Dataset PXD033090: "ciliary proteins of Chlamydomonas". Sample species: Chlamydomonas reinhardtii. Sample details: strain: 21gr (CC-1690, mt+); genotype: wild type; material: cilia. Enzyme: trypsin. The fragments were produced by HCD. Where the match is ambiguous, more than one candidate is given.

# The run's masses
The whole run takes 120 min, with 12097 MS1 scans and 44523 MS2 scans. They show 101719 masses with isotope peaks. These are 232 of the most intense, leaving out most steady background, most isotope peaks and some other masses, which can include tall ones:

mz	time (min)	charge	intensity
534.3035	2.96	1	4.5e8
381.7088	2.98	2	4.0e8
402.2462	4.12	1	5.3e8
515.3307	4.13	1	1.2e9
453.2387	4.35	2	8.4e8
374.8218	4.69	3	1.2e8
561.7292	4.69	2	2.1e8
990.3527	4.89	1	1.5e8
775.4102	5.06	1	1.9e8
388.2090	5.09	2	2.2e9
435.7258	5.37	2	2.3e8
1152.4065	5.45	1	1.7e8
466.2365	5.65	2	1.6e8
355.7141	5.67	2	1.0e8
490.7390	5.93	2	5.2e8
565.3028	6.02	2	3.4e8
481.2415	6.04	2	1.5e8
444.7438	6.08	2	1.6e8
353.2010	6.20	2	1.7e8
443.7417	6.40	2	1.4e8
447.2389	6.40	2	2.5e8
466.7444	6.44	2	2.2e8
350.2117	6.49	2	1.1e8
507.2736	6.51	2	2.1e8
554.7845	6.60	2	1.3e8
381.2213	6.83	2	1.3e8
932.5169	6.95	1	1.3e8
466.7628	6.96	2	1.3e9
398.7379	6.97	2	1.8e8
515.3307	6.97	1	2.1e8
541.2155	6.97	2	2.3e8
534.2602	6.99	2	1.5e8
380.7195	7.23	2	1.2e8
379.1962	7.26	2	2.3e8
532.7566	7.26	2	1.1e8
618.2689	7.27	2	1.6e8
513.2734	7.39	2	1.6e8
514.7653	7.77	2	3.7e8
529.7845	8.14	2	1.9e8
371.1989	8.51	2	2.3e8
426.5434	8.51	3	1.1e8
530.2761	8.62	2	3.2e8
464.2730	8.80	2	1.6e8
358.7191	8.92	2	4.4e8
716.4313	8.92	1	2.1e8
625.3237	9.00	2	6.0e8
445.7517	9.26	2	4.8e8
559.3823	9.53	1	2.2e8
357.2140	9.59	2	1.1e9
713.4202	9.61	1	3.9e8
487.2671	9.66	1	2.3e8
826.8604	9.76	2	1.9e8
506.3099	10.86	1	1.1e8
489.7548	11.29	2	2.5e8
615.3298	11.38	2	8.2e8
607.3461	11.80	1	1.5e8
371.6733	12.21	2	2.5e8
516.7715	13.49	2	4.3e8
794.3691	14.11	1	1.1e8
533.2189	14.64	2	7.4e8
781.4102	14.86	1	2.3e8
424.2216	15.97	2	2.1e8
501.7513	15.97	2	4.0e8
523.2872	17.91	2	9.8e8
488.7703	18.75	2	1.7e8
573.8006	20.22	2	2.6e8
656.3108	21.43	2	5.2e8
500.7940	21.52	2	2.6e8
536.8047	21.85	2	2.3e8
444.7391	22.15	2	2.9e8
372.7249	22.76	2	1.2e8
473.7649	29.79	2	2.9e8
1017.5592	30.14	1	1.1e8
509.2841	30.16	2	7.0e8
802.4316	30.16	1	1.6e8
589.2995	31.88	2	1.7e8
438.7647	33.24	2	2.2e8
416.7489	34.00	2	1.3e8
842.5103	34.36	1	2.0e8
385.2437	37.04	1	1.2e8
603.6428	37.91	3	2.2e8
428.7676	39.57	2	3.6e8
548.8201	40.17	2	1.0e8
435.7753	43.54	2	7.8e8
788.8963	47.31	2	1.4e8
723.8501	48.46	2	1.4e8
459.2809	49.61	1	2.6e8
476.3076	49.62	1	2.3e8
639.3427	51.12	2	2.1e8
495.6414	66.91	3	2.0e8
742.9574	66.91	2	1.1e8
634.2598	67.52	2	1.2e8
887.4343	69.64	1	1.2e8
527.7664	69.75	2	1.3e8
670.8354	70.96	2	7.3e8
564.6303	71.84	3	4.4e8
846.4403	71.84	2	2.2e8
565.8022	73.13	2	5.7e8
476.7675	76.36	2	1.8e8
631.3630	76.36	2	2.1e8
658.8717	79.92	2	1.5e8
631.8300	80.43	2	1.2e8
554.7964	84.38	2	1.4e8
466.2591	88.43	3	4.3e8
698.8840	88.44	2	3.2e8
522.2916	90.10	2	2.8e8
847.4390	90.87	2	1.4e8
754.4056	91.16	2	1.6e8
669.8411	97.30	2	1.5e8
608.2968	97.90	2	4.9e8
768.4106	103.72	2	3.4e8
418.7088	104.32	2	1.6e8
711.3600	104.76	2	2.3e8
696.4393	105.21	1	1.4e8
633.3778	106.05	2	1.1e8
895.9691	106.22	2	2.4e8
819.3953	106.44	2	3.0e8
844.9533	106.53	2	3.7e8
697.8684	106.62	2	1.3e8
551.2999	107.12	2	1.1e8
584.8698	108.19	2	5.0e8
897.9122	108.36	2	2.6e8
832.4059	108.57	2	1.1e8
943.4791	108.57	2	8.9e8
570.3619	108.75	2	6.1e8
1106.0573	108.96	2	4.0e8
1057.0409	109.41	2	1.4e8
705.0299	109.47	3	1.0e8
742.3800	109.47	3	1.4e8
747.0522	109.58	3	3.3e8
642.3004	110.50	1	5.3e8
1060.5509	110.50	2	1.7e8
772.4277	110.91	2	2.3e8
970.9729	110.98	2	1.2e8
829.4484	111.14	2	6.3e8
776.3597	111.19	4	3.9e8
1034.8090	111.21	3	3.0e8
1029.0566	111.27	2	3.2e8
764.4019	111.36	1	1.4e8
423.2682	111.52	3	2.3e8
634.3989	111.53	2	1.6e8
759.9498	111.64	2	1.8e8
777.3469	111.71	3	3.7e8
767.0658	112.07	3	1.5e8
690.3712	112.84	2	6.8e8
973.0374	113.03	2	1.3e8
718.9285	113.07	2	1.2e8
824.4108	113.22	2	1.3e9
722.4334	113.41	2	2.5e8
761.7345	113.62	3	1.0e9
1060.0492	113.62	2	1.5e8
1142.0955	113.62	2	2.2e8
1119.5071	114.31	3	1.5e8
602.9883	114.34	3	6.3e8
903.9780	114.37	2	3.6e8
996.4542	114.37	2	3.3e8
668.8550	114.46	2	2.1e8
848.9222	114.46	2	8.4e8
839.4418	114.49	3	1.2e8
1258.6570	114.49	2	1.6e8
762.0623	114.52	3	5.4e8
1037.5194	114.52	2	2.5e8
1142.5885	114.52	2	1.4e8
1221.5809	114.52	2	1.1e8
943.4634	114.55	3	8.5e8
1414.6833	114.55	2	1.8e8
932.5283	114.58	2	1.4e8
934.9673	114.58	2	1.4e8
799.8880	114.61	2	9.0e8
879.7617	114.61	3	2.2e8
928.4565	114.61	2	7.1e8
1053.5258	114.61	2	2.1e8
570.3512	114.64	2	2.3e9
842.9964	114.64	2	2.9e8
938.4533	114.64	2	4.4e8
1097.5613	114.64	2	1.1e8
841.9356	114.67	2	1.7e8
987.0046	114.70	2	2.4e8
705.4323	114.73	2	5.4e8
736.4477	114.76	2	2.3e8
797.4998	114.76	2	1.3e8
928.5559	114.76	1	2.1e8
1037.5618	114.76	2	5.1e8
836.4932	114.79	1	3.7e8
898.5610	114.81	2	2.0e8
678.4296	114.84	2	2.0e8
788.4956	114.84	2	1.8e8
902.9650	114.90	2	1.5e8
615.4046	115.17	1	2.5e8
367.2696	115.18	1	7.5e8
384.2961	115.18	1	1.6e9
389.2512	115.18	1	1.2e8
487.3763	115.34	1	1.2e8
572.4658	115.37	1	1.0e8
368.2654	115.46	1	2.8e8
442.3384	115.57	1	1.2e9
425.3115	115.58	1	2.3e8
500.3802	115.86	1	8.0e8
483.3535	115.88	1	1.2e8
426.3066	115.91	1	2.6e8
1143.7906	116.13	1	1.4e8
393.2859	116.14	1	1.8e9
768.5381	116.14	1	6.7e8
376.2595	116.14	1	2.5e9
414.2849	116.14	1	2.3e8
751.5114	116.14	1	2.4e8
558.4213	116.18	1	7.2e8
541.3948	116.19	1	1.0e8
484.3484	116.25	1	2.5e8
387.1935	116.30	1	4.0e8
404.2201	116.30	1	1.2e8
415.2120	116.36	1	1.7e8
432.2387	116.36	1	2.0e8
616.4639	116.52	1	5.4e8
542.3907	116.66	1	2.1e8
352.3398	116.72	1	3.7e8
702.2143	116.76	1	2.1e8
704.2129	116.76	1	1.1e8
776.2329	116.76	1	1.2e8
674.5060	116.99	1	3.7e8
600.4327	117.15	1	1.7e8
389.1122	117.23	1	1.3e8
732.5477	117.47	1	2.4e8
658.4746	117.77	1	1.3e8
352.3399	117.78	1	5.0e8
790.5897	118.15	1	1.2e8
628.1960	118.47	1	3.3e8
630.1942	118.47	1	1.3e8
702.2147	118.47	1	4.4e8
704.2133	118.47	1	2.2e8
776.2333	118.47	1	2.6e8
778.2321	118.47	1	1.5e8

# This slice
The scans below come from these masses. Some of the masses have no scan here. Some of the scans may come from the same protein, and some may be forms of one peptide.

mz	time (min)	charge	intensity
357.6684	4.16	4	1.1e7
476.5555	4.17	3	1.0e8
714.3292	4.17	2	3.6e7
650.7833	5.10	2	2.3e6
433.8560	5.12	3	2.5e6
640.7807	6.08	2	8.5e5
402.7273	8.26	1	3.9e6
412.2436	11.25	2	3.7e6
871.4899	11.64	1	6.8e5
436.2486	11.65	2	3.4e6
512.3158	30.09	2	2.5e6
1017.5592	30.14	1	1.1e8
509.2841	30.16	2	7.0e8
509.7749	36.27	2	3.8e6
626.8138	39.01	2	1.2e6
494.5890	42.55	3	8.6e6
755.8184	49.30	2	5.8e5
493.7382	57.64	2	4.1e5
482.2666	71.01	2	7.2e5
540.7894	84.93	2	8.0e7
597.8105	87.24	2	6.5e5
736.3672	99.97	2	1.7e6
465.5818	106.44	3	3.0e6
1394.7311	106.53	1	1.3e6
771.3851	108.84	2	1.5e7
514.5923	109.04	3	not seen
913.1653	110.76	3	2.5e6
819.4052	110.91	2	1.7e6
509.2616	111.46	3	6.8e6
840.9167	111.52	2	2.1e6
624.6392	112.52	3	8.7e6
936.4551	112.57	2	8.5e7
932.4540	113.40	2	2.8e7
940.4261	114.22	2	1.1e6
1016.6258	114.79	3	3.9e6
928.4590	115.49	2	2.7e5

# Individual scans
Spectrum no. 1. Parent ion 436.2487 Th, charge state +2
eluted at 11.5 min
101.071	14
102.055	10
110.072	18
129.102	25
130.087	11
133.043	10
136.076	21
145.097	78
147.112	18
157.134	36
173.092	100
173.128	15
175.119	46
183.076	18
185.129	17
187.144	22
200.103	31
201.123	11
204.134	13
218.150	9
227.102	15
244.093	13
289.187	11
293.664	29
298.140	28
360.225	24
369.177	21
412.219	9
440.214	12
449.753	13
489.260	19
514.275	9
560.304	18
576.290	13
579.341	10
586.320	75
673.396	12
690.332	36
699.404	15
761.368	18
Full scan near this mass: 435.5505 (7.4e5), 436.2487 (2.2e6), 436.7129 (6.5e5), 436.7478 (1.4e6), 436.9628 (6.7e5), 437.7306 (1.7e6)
Fragment ions:
ion	m/z
y1	147.112
y2	218.150
y3	289.187
y4	360.225
y6	586.320
y6++	293.664
y7	699.404
b2	173.092
y1-H2O	129.102
y1-NH3	130.087
y2-NH3	201.123
a2	145.097
int(AL-CO)	157.134
int(AL)	185.129
int(PE)	227.102
int(PEA)	298.140
int(PEAA)	369.177
int(PEAAA)	440.214
imm E	102.055
Suggested sequence: TALPEAAAK (prob. 0.99)
From: Choline transporter-like protein (CHLRE_01g021500v5, A0A2K3E635)

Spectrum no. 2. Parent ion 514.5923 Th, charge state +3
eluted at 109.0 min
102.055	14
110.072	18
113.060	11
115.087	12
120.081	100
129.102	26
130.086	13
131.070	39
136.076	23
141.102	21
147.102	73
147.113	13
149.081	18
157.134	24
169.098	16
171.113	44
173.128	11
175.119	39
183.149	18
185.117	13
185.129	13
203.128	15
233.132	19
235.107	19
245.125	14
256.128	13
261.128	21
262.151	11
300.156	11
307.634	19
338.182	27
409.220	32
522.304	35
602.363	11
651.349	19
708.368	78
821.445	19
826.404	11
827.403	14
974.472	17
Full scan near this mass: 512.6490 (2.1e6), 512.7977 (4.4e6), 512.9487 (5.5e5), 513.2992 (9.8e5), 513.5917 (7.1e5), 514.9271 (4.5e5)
Fragment ions:
ion	m/z
y1	175.119
y2	262.151
y3	409.220
y4	522.304
y5	651.349
y6	708.368
y7	821.445
b2	261.128
y2-NH3	245.125
a2	233.132
int(AI-CO)	157.134
int(IG)	171.113
int(AI)	185.129
int(FS)	235.107
int(IGE)	300.156
imm E	102.055
imm F	120.081
Suggested sequence: M[+15.9949]ISNSTAIGEIFSR (prob. 0.99)
From: Tubulin alpha-1 chain (TUBA1, P09204) (or a close relative)

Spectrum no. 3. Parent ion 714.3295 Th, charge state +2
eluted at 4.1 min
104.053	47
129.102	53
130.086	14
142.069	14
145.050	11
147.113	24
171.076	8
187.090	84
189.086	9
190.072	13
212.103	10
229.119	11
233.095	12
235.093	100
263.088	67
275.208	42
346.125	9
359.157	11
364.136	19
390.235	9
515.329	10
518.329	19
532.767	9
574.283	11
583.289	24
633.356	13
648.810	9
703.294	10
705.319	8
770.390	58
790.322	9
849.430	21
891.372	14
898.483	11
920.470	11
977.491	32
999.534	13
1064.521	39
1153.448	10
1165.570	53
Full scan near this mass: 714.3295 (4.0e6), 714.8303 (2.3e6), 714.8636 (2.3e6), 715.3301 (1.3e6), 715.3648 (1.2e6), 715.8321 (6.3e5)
Fragment ions:
ion	m/z
y1	147.113
y2	275.208
y3	390.235
y4	518.329
y5	633.356
y7	849.430
y8	920.470
y9	977.491
y10	1064.521
y10++	532.767
y11	1165.570
y11++	583.289
y12++	648.810
b2	263.088
b3	364.136
b11	1153.448
y1-H2O	129.102
y1-NH3	130.086
y11-H2O++	574.283
b3-H2O	346.125
a2	235.093
precursor-H2O++	705.319
int(TS-H2O)	171.076
int(TS)	189.086
int(MT)	233.095
imm M	104.053
Suggested sequence: MMTSGATDDKDKK (prob. 0.99)
From: Calmodulin (P04352)
Another precursor seems to contribute: ASAEATKPNQQQR (2+), giving b4 359.157, y6 770.390, y7 898.483, y8 999.534

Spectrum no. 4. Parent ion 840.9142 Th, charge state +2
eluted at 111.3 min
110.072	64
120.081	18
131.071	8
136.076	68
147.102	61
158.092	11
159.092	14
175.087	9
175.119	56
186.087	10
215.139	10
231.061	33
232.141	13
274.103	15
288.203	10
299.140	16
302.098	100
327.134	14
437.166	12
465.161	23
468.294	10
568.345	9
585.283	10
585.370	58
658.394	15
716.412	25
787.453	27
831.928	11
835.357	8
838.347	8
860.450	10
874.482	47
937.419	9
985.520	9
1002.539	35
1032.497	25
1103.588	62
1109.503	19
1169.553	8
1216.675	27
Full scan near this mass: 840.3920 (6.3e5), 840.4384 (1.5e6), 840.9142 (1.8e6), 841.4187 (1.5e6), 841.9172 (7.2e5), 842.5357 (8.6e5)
Fragment ions:
ion	m/z
y1	175.119
y2	288.203
y5	585.370
y6	716.412
y7	787.453
y8	874.482
y9	1002.539
y10	1103.588
y11	1216.675
b2	231.061
b3	302.098
b4	465.161
y1-NH3	158.092
y5-NH3	568.345
y9-NH3	985.520
a3	274.103
a4	437.166
int(LT)	215.139
imm Y	136.076
Suggested sequence: DDAYLTQSAMPTVLR (prob. 0.90)
From: Guanosine nucleotide diphosphate dissociation inhibitor (CHLRE_09g388467v5, A8J146)

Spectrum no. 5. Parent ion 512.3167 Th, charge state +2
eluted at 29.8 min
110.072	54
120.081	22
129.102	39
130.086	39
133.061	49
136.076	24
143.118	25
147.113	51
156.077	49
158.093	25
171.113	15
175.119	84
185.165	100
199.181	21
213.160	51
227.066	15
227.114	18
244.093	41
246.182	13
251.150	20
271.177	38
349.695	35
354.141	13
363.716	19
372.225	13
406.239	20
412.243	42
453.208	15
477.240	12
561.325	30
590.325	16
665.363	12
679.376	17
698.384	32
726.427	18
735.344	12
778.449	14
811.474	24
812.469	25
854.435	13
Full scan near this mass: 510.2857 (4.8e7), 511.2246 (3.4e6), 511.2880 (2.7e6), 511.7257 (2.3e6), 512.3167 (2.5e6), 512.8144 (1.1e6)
Fragment ions:
ion	m/z
y1	147.113
y2	246.182
y5	561.325
y6	698.384
y6++	349.695
y7	811.474
y7++	406.239
b2	213.160
b6	679.376
b7	778.449
y1-H2O	129.102
y1-NH3	130.086
a2	185.165
int(LH)	251.150
int(HTD)	354.141
int(HTDV)	453.208
imm H	110.072
Suggested sequence: VLLHTDVVK (prob. 0.99)
From: Guanosine nucleotide diphosphate dissociation inhibitor (CHLRE_09g388467v5, A8J146)

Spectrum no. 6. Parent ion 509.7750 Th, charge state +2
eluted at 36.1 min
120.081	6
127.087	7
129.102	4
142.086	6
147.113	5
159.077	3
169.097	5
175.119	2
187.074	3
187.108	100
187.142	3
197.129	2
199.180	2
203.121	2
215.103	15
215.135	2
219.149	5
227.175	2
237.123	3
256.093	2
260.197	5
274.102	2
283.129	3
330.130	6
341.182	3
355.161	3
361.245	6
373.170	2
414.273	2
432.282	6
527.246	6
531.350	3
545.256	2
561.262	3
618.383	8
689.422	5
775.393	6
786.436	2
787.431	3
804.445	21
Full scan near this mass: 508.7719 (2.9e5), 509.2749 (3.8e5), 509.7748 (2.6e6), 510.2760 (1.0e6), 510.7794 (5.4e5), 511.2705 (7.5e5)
Fragment ions:
ion	m/z
y1	147.113
y2	260.197
y3	361.245
y4	432.282
y5	531.350
y6	618.383
y7	689.422
y8	804.445
b2	215.103
b3	330.130
y1-H2O	129.102
y4-H2O	414.273
y8-H2O	786.436
a2	187.108
int(AS)	159.077
int(N[+0.9840]AS-H2O)	256.093
int(N[+0.9840]AS)	274.102
int(VN[+0.9840]AS)	373.170
Suggested sequence: DVN[+0.9840]ASVATIK (prob. 0.99)
From: Tubulin alpha-1 chain (TUBA1, P09204) (or a close relative)

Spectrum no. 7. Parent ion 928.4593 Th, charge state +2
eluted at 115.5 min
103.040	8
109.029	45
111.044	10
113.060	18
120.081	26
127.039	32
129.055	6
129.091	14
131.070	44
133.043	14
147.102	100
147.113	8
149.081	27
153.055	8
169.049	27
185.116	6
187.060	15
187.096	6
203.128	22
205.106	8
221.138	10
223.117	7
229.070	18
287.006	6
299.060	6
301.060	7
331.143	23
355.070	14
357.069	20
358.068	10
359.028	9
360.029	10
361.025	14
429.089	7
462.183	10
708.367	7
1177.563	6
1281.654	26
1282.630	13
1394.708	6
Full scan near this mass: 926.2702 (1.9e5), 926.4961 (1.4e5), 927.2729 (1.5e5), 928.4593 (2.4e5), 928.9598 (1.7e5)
Fragment ions:
ion	m/z
y6	708.367
b3	331.143
b4	462.183
imm F	120.081
imm C(cam)	133.043
Suggested sequence: AVC[+57.0215]MISNSTAIGEIFSR (prob. 0.90)
From: Tubulin alpha-1 chain (TUBA1, P09204) (or a close relative)

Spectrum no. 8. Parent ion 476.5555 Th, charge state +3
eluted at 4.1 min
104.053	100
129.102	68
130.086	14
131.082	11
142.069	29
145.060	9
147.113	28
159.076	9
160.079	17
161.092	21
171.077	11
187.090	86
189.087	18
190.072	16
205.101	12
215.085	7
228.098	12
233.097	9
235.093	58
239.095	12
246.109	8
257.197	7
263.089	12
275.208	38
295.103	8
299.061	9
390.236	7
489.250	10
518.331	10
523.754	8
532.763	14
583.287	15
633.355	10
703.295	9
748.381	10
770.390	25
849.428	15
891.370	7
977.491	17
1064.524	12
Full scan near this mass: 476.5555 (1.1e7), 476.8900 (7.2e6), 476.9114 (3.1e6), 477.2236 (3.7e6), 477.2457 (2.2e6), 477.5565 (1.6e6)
The same neutral mass as scan 3, at another charge and at about the same time. Recurring here: that scan's y3, y4, y5, y7, y9, y10, y10++ and y11++.
Fragment ions:
ion	m/z
y1	147.113
y2	275.208
y3	390.236
y4	518.331
y5	633.355
y6	748.381
y7	849.428
y9	977.491
y9++	489.250
y10	1064.524
y10++	532.763
y11++	583.287
b2	263.089
y1-H2O	129.102
y1-NH3	130.086
y2-H2O	257.197
y10-H2O++	523.754
a2	235.093
int(SG)	145.060
int(TS-CO)	161.092
int(TS-H2O)	171.077
int(TS)	189.087
int(MT-CO)	205.101
int(MT-H2O)	215.085
int(TSG-H2O)	228.098
int(MT)	233.097
int(TSG)	246.109
imm M	104.053
Suggested sequence: MMTSGATDDKDKK (prob. 0.99)
From: Calmodulin (P04352)

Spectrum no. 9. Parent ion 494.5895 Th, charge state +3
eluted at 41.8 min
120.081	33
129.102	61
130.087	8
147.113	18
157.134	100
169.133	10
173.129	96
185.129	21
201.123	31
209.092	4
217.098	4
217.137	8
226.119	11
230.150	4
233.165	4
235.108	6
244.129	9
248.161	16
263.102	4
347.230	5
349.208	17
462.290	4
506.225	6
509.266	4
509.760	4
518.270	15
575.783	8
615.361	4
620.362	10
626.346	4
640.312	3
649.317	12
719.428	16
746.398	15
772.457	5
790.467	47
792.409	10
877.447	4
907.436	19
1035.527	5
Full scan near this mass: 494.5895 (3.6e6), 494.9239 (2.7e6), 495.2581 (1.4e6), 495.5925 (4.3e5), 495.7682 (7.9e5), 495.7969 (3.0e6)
Fragment ions:
ion	m/z
y1	147.113
y2	248.161
y3	349.208
y4	462.290
y6	620.362
y8	792.409
y9	907.436
y10	1035.527
y10++	518.270
y11++	575.783
y12++	649.317
b2	185.129
y1-H2O	129.102
y1-NH3	130.087
y2-H2O	230.150
y10-H2O++	509.266
y10-NH3++	509.760
y12-H2O++	640.312
a2	157.134
int(FD-CO)	235.108
int(DK)	244.129
int(FD)	263.102
int(FDKD)	506.225
imm F	120.081
Suggested sequence: ALFDKDGDGTITTK (prob. 0.99)
From: Calmodulin (P04352)

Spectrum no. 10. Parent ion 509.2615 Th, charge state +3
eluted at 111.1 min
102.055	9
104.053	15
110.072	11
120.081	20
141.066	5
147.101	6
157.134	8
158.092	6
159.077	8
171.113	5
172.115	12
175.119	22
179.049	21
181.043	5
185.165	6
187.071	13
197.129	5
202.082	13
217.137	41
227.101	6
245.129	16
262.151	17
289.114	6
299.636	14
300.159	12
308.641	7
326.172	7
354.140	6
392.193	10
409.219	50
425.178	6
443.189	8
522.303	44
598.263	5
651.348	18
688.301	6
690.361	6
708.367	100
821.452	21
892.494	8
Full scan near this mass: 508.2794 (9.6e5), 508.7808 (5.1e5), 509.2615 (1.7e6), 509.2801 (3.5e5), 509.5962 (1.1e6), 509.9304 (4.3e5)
Against scan 2, the neutral mass is about 15.99 Da lighter. Shared peaks include scan 2's y1, y2, y3, y4, y5, y6 and y7. Moved by the same mass: scan 2's b2 to 245.129.
Fragment ions:
ion	m/z
y1	175.119
y2	262.151
y3	409.219
y4	522.303
y5	651.348
y6	708.367
y7	821.452
y8	892.494
b2	245.129
y1-NH3	158.092
y3-NH3	392.193
y6-H2O	690.361
b7-NH3	688.301
a2	217.137
int(GE-CO)	159.077
int(IG)	171.113
int(GE)	187.071
int(SN)	202.082
int(SNS)	289.114
imm E	102.055
imm M	104.053
imm F	120.081
Suggested sequence: MISNSTAIGEIFSR (prob. 0.99)
From: Tubulin alpha-1 chain (TUBA1, P09204) (or a close relative)

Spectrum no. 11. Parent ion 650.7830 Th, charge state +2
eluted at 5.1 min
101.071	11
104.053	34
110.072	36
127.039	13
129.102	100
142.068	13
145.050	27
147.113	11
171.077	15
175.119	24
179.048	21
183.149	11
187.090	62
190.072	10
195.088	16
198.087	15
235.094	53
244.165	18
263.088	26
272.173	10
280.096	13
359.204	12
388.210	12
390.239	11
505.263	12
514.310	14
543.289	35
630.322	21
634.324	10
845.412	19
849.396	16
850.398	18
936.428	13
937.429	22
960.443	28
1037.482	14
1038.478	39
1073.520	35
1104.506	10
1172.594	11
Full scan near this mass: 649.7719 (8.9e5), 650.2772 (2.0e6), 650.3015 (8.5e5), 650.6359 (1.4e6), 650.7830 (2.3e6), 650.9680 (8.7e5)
Fragment ions:
ion	m/z
y1	147.113
y3	390.239
y4	505.263
y8	849.396
y9	936.428
y10	1037.482
b2	263.088
y1-H2O	129.102
a2	235.094
imm M	104.053
y8 13C	850.398
y9 13C	937.429
y10 13C	1038.478
Suggested sequence: MMTSGATDDKDK selected as M+1 (prob. 0.95)
From: Calmodulin (P04352)

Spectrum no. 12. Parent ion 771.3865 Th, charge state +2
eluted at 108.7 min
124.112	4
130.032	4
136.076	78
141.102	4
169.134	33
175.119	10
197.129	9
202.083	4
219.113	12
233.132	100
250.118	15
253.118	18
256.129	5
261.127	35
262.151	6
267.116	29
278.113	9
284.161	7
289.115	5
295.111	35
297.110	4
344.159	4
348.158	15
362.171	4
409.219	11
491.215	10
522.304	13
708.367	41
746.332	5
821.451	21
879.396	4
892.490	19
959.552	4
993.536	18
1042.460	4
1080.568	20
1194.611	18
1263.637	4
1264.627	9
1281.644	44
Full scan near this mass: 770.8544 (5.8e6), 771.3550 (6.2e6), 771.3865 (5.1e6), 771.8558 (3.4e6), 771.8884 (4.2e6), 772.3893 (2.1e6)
The same neutral mass as scan 2, in a different charge state and at about the same time. Recurring here: that scan's b2, y1, y2, y3, y4, y6 and y7.
Fragment ions:
ion	m/z
y1	175.119
y2	262.151
y3	409.219
y4	522.304
y6	708.367
y7	821.451
y8	892.490
y9	993.536
y10	1080.568
y11	1194.611
y12	1281.644
b2	261.127
b3	348.158
y12-H2O	1263.637
y12-NH3	1264.627
b2-CH4SO	197.129
b3-CH4SO	284.161
a2	233.132
int(SN)	202.083
int(SNS)	289.115
Suggested sequence: M[+15.9949]ISNSTAIGEIFSR (prob. 0.99)
From: Tubulin alpha-1 chain (TUBA1, P09204) (or a close relative)

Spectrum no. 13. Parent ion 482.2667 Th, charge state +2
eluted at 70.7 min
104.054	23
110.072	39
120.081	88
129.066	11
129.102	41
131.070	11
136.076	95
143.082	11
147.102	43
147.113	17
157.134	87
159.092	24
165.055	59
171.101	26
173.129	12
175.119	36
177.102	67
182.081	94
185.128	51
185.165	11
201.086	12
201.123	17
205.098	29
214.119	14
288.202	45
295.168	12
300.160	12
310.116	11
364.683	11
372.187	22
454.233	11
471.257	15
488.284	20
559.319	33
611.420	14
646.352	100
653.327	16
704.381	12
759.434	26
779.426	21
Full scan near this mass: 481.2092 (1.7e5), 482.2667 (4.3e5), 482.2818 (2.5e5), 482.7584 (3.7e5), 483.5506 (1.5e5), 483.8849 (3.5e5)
Fragment ions:
ion	m/z
y1	175.119
y2	288.202
y4	488.284
y5	559.319
y6	646.352
y7	759.434
b2	205.098
y4-NH3	471.257
a2	177.102
imm F	120.081
Suggested sequence: GFISAAELR (prob. 0.99)
From: Calmodulin (P04352)

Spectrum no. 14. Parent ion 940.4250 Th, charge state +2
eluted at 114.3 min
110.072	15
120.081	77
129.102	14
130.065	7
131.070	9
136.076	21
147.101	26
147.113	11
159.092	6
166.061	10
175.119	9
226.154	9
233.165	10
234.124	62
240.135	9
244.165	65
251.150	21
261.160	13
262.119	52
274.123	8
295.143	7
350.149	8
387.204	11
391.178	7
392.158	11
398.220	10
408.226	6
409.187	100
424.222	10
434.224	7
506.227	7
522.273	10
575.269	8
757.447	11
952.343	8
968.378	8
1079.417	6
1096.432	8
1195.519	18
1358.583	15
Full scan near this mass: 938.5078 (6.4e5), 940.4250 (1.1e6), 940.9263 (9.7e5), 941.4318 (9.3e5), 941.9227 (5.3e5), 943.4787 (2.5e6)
Fragment ions:
ion	m/z
y1	147.113
y2	244.165
y5	575.269
y8	968.378
y9	1096.432
y10	1195.519
y11	1358.583
b2	262.119
b3	409.187
b4	522.273
y1-H2O	129.102
y2-H2O	226.154
y9-NH3	1079.417
b3-H2O	391.178
b3-NH3	392.158
a2	234.124
int(FL-CO)	233.165
int(FL)	261.160
int(FF)	295.143
int(FFL)	408.226
int(FLY)	424.222
int(YVQD)	506.227
imm F	120.081
imm Y	136.076
Suggested sequence: NFFLYVQDYDESDPK (prob. 0.99)
From: Guanosine nucleotide diphosphate dissociation inhibitor (CHLRE_09g388467v5, A8J146)

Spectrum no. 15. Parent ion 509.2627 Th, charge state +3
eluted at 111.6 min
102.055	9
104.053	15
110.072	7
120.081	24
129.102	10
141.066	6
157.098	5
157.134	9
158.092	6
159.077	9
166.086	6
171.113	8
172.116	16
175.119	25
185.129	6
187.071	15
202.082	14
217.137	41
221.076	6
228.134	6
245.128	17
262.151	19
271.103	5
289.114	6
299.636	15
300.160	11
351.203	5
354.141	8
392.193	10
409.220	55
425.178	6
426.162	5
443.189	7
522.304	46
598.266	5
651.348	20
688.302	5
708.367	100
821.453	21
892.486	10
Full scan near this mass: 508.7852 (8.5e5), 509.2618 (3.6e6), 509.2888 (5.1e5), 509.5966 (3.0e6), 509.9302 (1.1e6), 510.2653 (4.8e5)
The same precursor as scan 10. The peaks in common include that scan's y1, y2, y3, y4, y5, y6, y7 and y8.
Fragment ions:
ion	m/z
y1	175.119
y2	262.151
y3	409.220
y4	522.304
y5	651.348
y6	708.367
y7	821.453
y8	892.486
y1-NH3	158.092
y3-NH3	392.193
b7-NH3	688.302
a2	217.137
int(AI-CO)	157.134
int(GE-CO)	159.077
int(IG)	171.113
int(AI)	185.129
int(GE)	187.071
int(SN)	202.082
int(SNS-H2O)	271.103
int(SNS)	289.114
imm E	102.055
imm M	104.053
imm F	120.081
Suggested sequence: MISNSTAIGEIFSR (prob. 0.99)
From: Tubulin alpha-1 chain (TUBA1, P09204) (or a close relative)

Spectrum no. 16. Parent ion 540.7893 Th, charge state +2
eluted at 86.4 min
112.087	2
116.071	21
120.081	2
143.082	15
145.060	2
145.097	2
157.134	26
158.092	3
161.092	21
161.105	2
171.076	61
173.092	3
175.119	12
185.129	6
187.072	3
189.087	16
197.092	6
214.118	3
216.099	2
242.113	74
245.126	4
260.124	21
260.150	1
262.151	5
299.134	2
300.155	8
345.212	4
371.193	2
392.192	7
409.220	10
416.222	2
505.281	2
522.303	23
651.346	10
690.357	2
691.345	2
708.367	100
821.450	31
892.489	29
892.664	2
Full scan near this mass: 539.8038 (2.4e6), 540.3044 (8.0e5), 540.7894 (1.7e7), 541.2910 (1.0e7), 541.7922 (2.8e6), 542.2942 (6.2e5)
Relative to scan 10, this peptide measures about 445.20 Da lighter. Shared peaks include scan 10's y1, y2, y3, y4, y5, y6, y7 and y8.
Fragment ions:
ion	m/z
y1	175.119
y2	262.151
y3	409.220
y4	522.303
y5	651.346
y6	708.367
y7	821.450
y8	892.489
b2	189.087
b3	260.124
y1-NH3	158.092
y2-NH3	245.126
y3-NH3	392.192
y4-NH3	505.281
y6-H2O	690.357
y6-NH3	691.345
b2-H2O	171.076
b3-H2O	242.113
a2	161.092
int(TA-CO)	145.097
int(AI-CO)	157.134
int(TA)	173.092
int(AI)	185.129
int(GE)	187.072
int(IGE)	300.155
int(AIGE)	371.193
imm R-NH3	112.087
imm F	120.081
Suggested sequence: STAIGEIFSR (prob. 0.99)
From: Tubulin alpha-1 chain (TUBA1, P09204) (or a close relative)

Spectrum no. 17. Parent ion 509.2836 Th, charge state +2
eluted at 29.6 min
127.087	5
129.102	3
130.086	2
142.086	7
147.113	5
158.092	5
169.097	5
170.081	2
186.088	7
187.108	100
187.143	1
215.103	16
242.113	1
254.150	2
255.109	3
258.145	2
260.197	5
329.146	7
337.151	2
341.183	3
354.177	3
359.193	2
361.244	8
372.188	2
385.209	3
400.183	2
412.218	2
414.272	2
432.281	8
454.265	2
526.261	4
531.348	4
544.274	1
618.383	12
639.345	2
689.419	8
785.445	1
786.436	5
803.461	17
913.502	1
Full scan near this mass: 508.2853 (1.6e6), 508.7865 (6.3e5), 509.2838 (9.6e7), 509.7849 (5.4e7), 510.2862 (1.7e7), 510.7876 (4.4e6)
Against scan 6, the neutral mass is about 0.98 Da lighter. Recurring here: scan 6's b2, y1, y2, y3, y4, y5, y6 and y7. Shifted by that mass: that scan's b3 to 329.146, y8 to 803.461.
Fragment ions:
ion	m/z
y1	147.113
y2	260.197
y3	361.244
y4	432.281
y5	531.348
y6	618.383
y7	689.419
y8	803.461
b2	215.103
b3	329.146
b4	400.183
y1-H2O	129.102
y1-NH3	130.086
y4-H2O	414.272
y8-H2O	785.445
y8-NH3	786.436
a2	187.108
a4	372.188
int(NA-CO)	158.092
int(NA)	186.088
int(ASV)	258.145
int(SVAT)	359.193
Suggested sequence: DVNASVATIK (prob. 0.99)
From: Tubulin alpha-1 chain (TUBA1, P09204) (or a close relative)

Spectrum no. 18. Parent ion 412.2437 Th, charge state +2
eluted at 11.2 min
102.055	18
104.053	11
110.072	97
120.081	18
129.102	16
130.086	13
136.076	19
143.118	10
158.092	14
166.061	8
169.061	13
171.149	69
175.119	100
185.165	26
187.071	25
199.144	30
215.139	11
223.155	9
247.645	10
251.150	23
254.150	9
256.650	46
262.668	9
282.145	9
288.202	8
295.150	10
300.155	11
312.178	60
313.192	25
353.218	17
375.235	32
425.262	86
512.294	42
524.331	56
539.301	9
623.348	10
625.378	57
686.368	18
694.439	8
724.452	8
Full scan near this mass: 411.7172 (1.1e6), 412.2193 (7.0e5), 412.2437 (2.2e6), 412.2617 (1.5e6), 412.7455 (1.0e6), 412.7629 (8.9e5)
Fragment ions:
ion	m/z
y1	175.119
y2	312.178
y3	425.262
y4	524.331
y4++	262.668
y6	694.439
b2	187.071
b3	300.155
y1-NH3	158.092
y2-NH3	295.150
b2-H2O	169.061
b3-H2O	282.145
a1	102.055
int(IH-CO)	223.155
int(IH)	251.150
imm H	110.072
Suggested sequence: EGLVIHR (prob. 0.99)
From: Choline transporter-like protein (CHLRE_01g021500v5, A0A2K3E635)

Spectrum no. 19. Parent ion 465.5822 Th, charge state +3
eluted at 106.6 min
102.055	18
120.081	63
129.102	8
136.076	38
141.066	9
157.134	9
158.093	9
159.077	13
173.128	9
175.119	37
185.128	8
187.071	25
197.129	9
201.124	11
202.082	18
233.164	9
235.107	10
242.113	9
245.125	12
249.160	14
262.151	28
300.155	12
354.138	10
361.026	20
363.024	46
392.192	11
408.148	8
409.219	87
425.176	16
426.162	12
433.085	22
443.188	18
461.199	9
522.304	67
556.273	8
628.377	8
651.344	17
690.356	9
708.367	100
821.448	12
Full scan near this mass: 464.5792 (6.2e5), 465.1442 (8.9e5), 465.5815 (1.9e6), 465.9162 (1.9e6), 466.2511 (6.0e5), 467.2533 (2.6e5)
Against scan 10, this peptide measures about 131.04 Da lighter. Recurring here: scan 10's y1, y2, y3, y4, y5, y6 and y7.
Fragment ions:
ion	m/z
y1	175.119
y2	262.151
y3	409.219
y4	522.304
y5	651.344
y6	708.367
y7	821.448
b2	201.124
y1-NH3	158.093
y2-NH3	245.125
y3-NH3	392.192
y6-H2O	690.356
b6-H2O	556.273
a2	173.128
int(AI-CO)	157.134
int(GE-CO)	159.077
int(AI)	185.128
int(GE)	187.071
int(SN)	202.082
int(FS)	235.107
int(IGE)	300.155
imm E	102.055
imm F	120.081
Suggested sequence: ISNSTAIGEIFSR (prob. 0.99)
From: Tubulin alpha-1 chain (TUBA1, P09204) (or a close relative)

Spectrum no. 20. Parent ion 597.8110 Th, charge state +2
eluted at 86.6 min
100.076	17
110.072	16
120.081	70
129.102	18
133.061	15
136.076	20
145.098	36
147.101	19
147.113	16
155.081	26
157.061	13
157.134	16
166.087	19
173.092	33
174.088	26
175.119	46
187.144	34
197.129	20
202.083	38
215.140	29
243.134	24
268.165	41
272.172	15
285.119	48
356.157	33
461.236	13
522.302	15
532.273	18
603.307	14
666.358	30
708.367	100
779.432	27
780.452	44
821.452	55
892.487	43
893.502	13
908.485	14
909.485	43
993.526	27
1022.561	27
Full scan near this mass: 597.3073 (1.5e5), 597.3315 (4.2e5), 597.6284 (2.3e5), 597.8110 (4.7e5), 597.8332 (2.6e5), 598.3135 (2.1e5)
Relative to scan 16, this peptide measures about 114.04 Da heavier. The peaks in common include scan 16's y1, y4, y6, y7 and y8.
Fragment ions:
ion	m/z
y1	175.119
y4	522.302
y6	708.367
y7	821.452
y8	892.487
y9	993.526
b2	202.083
y10-NH3++	532.273
b3-H2O	285.119
b4-H2O	356.157
a2	174.088
int(TA-CO)	145.098
int(TA-H2O)	155.081
int(TA)	173.092
int(EI-CO)	215.140
int(EI)	243.134
imm F	120.081
Suggested sequence: NSTAIGEIFSR (prob. 0.99)
From: Tubulin alpha-1 chain (TUBA1, P09204) (or a close relative)

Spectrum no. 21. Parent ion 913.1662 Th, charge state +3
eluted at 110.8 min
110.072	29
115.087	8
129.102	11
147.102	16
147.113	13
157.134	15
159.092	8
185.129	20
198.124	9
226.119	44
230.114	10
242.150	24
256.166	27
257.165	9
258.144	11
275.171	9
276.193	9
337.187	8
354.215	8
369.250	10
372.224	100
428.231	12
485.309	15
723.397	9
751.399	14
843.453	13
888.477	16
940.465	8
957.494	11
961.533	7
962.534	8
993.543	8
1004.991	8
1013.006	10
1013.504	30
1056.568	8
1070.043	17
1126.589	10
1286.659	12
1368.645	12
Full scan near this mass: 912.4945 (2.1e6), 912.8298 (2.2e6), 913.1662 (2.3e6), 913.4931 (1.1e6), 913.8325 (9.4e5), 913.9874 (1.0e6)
Fragment ions:
ion	m/z
y1	147.113
y2	275.171
y3	372.224
y4	485.309
y16++	888.477
y18++	993.543
b2	185.129
b3	256.166
b4	369.250
b7	751.399
b9	961.533
b19++	1013.504
b20++	1070.043
b21++	1126.589
y1-H2O	129.102
y2-NH3	258.144
y3-H2O	354.215
y13-H2O++	723.397
b18-H2O++	940.465
b19-NH3++	1004.991
b24-H2O++	1286.659
a2	157.134
int(PQ-CO)	198.124
int(PQ)	226.119
int(QI)	242.150
imm H	110.072
b9 13C	962.534
Suggested sequence: AIAIMNHPIPNTDN[+0.9840]AHSVQIILPQK selected as M+1 (prob. 0.40) / AIAIMNHPIPN[+0.9840]TDNAHSVQIILPQK selected as M+1 (prob. 0.30) / AIAIMNHPIPNTDNAHSVQ[+0.9840]IILPQK selected as M+1 (prob. 0.10) / AIAIMNHPIPNTDNAHSVQIILPQK selected as M+2 (prob. 0.05)
Either deamidation, or the instrument picked a heavier isotope.
From: Guanosine nucleotide diphosphate dissociation inhibitor (CHLRE_09g388467v5, A8J146)

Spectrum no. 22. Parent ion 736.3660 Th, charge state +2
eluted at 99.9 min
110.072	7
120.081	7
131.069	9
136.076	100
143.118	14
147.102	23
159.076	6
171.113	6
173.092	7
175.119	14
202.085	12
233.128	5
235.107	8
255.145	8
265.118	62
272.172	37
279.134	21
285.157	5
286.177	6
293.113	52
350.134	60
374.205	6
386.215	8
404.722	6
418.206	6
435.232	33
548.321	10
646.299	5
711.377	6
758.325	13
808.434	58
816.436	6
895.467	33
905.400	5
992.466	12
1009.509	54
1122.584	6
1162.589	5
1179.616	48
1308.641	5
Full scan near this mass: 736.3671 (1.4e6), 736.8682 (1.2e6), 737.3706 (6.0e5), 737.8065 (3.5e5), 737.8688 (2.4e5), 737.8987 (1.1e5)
Fragment ions:
ion	m/z
y1	175.119
y2	272.172
y3	435.232
y4	548.321
y5	711.377
y6	808.434
y6++	404.722
y7	895.467
y8	1009.509
y9	1122.584
y10	1179.616
b2	293.113
b3	350.134
y2-NH3	255.145
y3-NH3	418.206
y10-NH3	1162.589
a2	265.118
int(GL-CO)	143.118
int(GL)	171.113
int(GLN)	285.157
int(PYL)	374.205
imm Y	136.076
Suggested sequence: YEGLNSPYLYPR (prob. 0.99)
From: Guanosine nucleotide diphosphate dissociation inhibitor (CHLRE_09g388467v5, A8J146)

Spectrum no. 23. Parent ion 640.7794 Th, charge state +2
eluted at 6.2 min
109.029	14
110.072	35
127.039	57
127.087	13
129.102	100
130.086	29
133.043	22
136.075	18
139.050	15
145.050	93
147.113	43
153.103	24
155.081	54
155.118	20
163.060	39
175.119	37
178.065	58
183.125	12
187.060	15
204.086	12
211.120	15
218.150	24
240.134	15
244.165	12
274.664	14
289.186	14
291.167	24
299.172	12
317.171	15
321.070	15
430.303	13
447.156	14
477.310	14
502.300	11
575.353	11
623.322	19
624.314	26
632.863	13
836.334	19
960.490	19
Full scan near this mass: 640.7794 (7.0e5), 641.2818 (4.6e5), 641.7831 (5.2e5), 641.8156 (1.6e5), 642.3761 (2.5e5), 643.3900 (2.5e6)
Fragment ions:
ion	m/z
y1	147.113
y2	218.150
y3	289.186
y5	502.300
y9	960.490
b2	321.070
b7++	447.156
y1-H2O	129.102
y1-NH3	130.086
a1	133.043
imm H	110.072
imm Y	136.075
Suggested sequence: C[+57.0215]C[+57.0215]SYAHNVAAK (prob. 0.99)
From: Guanosine nucleotide diphosphate dissociation inhibitor (CHLRE_09g388467v5, A8J146)

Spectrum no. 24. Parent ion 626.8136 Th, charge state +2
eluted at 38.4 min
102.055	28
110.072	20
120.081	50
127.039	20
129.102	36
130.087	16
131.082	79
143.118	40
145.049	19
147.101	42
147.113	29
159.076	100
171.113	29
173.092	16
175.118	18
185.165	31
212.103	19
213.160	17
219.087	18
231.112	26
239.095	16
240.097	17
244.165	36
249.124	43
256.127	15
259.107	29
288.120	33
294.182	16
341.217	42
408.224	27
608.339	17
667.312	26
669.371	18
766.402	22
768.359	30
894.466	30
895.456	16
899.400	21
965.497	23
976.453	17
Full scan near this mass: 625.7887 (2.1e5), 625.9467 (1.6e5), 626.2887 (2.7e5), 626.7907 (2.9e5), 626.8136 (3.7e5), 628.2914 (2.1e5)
Fragment ions:
ion	m/z
y1	147.113
y2	294.182
y3	408.224
y5	608.339
y7	766.402
y9	894.466
y10	965.497
b2	159.076
b3	288.120
y1-H2O	129.102
y1-NH3	130.087
a2	131.082
imm E	102.055
imm F	120.081
Suggested sequence: SAEAGASASLNFK (prob. 0.99)
From: Choline transporter-like protein (CHLRE_01g021500v5, A0A2K3E635)

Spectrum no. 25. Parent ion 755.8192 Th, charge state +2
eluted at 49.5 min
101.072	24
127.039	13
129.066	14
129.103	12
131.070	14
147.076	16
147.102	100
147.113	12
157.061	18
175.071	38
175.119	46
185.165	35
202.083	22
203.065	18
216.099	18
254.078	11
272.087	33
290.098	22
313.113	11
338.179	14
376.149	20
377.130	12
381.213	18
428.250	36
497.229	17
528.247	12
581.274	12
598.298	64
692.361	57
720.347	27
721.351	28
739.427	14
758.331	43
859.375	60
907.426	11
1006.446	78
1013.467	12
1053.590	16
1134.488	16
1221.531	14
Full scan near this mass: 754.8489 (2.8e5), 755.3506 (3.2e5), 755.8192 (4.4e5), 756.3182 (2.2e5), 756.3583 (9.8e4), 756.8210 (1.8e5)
Fragment ions:
ion	m/z
y1	175.119
y2	338.179
y4	598.298
y5	758.331
y6	859.375
y7	1006.446
y9	1221.531
b2	175.071
b3	290.098
b4	377.130
y4-NH3	581.274
b2-H2O	157.061
b3-H2O	272.087
a2	147.076
int(SD)	203.065
int(SQ)	216.099
imm Q	101.072
Suggested sequence: SSDSQFTC[+57.0215]PYYR (prob. 0.99)
From: Choline transporter-like protein (CHLRE_01g021500v5, A0A2K3E635)

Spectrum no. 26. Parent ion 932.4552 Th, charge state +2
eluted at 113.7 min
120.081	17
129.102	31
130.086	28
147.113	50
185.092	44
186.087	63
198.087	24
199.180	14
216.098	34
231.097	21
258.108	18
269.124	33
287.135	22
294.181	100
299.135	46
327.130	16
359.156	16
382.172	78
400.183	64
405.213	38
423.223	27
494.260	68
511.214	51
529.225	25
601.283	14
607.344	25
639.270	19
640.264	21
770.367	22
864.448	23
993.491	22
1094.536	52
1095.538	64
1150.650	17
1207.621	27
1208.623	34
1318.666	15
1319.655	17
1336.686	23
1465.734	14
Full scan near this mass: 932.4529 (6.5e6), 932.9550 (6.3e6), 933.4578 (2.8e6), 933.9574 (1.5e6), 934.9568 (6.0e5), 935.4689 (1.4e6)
Fragment ions:
ion	m/z
y1	147.113
y2	294.181
y3	423.223
y4	494.260
y5	607.344
y7	864.448
y8	993.491
y9	1094.536
y10	1207.621
b2	185.092
b3	299.135
b4	400.183
b5	529.225
b7	770.367
y1-H2O	129.102
y1-NH3	130.086
y3-H2O	405.213
b4-H2O	382.172
b5-H2O	511.214
b6-H2O	639.270
int(AN)	186.087
int(NT-H2O)	198.087
int(NT)	216.098
int(TE)	231.097
int(EQ)	258.108
int(ANT-H2O)	269.124
int(ANT)	287.135
int(TEQ)	359.156
imm F	120.081
y9 13C	1095.538
y10 13C	1208.623
Suggested sequence: [+42.0106]-AANTEQLTEEQIAEFK (prob. 0.99)
From: Calmodulin (P04352)

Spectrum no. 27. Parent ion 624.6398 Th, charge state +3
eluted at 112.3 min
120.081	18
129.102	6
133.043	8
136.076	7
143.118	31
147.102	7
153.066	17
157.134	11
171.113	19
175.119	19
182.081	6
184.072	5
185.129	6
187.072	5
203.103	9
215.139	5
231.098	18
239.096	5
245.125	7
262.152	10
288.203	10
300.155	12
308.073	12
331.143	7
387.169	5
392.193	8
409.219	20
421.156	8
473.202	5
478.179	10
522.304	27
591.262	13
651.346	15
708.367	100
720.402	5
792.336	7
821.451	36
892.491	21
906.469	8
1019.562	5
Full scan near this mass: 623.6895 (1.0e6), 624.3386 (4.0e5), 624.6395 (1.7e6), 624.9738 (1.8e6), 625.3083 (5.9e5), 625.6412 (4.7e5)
Against scan 7, this peptide measures about 15.99 Da heavier. The peaks in common include scan 7's b3 and y6. Moved by the same mass: that scan's b4 to 478.179.
Fragment ions:
ion	m/z
y1	175.119
y2	262.152
y3	409.219
y4	522.304
y5	651.346
y6	708.367
y7	821.451
y8	892.491
b2	171.113
b3	331.143
b4	478.179
b5	591.262
b7	792.336
y2-NH3	245.125
y3-NH3	392.193
a2	143.118
int(AI-CO)	157.134
int(AI)	185.129
int(GE)	187.072
int(IGE)	300.155
int(C[+57.0215]M[+15.9949])	308.073
int(C[+57.0215]M[+15.9949]I)	421.156
imm F	120.081
imm C(cam)	133.043
Suggested sequence: AVC[+57.0215]M[+15.9949]ISNSTAIGEIFSR (prob. 0.99)
From: Tubulin alpha-1 chain (TUBA1, P09204) (or a close relative)

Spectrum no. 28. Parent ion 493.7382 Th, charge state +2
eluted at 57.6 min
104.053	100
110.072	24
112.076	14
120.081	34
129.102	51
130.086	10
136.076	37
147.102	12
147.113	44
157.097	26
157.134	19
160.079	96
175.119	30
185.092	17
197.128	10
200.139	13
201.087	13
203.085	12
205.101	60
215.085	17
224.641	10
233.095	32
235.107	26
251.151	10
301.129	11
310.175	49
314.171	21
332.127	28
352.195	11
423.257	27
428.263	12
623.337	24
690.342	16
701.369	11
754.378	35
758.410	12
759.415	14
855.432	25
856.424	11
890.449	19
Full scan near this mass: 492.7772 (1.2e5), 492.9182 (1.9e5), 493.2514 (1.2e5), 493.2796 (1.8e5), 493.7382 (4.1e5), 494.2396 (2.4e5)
Fragment ions:
ion	m/z
y1	147.113
y2	310.175
y3	423.257
y5	623.337
y6	754.378
y7	855.432
b2	233.095
y1-H2O	129.102
y1-NH3	130.086
b2-H2O	215.085
a2	205.101
int(AE)	201.087
int(MA)	203.085
int(AEL)	314.171
int(MAE)	332.127
imm M	104.053
imm Y	136.076
Suggested sequence: MTMAELYK (prob. 0.99)
From: Guanosine nucleotide diphosphate dissociation inhibitor (CHLRE_09g388467v5, A8J146)

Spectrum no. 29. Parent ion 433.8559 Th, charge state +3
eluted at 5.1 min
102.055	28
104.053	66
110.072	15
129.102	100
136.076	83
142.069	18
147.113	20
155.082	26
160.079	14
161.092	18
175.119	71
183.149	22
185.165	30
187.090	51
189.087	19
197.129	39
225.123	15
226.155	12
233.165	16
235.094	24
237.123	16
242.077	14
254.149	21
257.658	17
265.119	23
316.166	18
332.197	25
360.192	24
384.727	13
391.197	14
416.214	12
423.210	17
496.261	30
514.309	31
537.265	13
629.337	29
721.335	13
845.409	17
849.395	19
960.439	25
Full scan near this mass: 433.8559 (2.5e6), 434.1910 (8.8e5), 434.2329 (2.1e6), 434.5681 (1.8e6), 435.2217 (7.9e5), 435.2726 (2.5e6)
Against scan 3, this peptide measures about 128.10 Da lighter. Recurring here: scan 3's y1. Shifted by that mass: scan 3's y7 to 721.335 (y6 here), y9 to 849.395 (y8 here).
Fragment ions:
ion	m/z
y1	147.113
y6	721.335
y8	849.395
y1-H2O	129.102
a2	235.094
imm M	104.053
Suggested sequence: MMTSGATDDKDK (prob. 0.90)
From: Calmodulin (P04352)
Another precursor seems to contribute: KVLDSEDNRPK (3+), giving y4 514.309, y5 629.337, y7 845.409, y8 960.439

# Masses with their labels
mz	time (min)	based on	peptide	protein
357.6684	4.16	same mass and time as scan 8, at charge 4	MMTSGATDDKDKK	Calmodulin (P04352)
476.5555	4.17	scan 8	MMTSGATDDKDKK	Calmodulin (P04352)
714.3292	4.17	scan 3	MMTSGATDDKDKK	Calmodulin (P04352)
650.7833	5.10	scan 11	MMTSGATDDKDK selected as M+1	Calmodulin (P04352)
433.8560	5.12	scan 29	MMTSGATDDKDK	Calmodulin (P04352)
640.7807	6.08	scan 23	C[+57.0215]C[+57.0215]SYAHNVAAK	Guanosine nucleotide diphosphate dissociation inhibitor (A8J146)
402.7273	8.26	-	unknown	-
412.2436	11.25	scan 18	EGLVIHR	Choline transporter-like protein (A0A2K3E635)
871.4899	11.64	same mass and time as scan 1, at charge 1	TALPEAAAK	Choline transporter-like protein (A0A2K3E635)
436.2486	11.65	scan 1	TALPEAAAK	Choline transporter-like protein (A0A2K3E635)
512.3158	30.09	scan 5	VLLHTDVVK	Guanosine nucleotide diphosphate dissociation inhibitor (A8J146)
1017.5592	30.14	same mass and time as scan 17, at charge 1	DVNASVATIK	TUBA1 (or a close relative)
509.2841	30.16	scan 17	DVNASVATIK	TUBA1 (or a close relative)
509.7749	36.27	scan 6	DVN[+0.9840]ASVATIK	TUBA1 (or a close relative)
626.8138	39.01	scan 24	SAEAGASASLNFK	Choline transporter-like protein (A0A2K3E635)
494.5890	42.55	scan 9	ALFDKDGDGTITTK	Calmodulin (P04352)
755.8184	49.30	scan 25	SSDSQFTC[+57.0215]PYYR	Choline transporter-like protein (A0A2K3E635)
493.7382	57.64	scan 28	MTMAELYK	Guanosine nucleotide diphosphate dissociation inhibitor (A8J146)
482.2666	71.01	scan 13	GFISAAELR	Calmodulin (P04352)
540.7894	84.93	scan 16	STAIGEIFSR	TUBA1 (or a close relative)
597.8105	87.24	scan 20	NSTAIGEIFSR	TUBA1 (or a close relative)
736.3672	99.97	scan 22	YEGLNSPYLYPR	Guanosine nucleotide diphosphate dissociation inhibitor (A8J146)
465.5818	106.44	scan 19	ISNSTAIGEIFSR	TUBA1 (or a close relative)
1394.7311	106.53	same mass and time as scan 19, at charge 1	ISNSTAIGEIFSR	TUBA1 (or a close relative)
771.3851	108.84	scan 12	M[+15.9949]ISNSTAIGEIFSR	TUBA1 (or a close relative)
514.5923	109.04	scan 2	M[+15.9949]ISNSTAIGEIFSR	TUBA1 (or a close relative)
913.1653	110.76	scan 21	AIAIMNHPIPNTDN[+0.9840]AHSVQIILPQK selected as M+1 (uncertain)	Guanosine nucleotide diphosphate dissociation inhibitor (A8J146)
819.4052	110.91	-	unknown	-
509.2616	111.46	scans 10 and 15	MISNSTAIGEIFSR	TUBA1 (or a close relative)
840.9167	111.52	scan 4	DDAYLTQSAMPTVLR	Guanosine nucleotide diphosphate dissociation inhibitor (A8J146)
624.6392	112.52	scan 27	AVC[+57.0215]M[+15.9949]ISNSTAIGEIFSR	TUBA1 (or a close relative)
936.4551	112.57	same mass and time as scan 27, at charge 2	AVC[+57.0215]M[+15.9949]ISNSTAIGEIFSR	TUBA1 (or a close relative)
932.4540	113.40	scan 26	[+42.0106]-AANTEQLTEEQIAEFK	Calmodulin (P04352)
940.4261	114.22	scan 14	NFFLYVQDYDESDPK	Guanosine nucleotide diphosphate dissociation inhibitor (A8J146)
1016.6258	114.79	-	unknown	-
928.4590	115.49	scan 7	AVC[+57.0215]MISNSTAIGEIFSR	TUBA1 (or a close relative)

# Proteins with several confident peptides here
- Scans 1, 18, 24 and 25: 4 peptides of Choline transporter-like protein (CHLRE_01g021500v5, A0A2K3E635). These scans cover residues 12-18, 123-134, 443-455 and 791-799 of its 803 residues.
- Scans 2, 6, 7, 10, 12, 15, 16, 17, 19, 20 and 27: 6 peptides of Tubulin alpha-1 chain (TUBA1, P09204). These scans cover residues 327-336 and 374-390 of its 451 residues. Each could also come from a close relative.
- Scans 3, 8, 9, 11, 13, 26 and 29: 5 peptides of Calmodulin (P04352). These scans cover residues 2-17, 21-34, 102-110 and 148-160 of its 163 residues.
- Scans 4, 5, 14, 21, 22, 23 and 28: 7 peptides of Guanosine nucleotide diphosphate dissociation inhibitor (CHLRE_09g388467v5, A8J146). These scans cover residues 89-97, 141-155, 165-172, 193-207, 218-229, 301-325 and 337-347 of its 442 residues.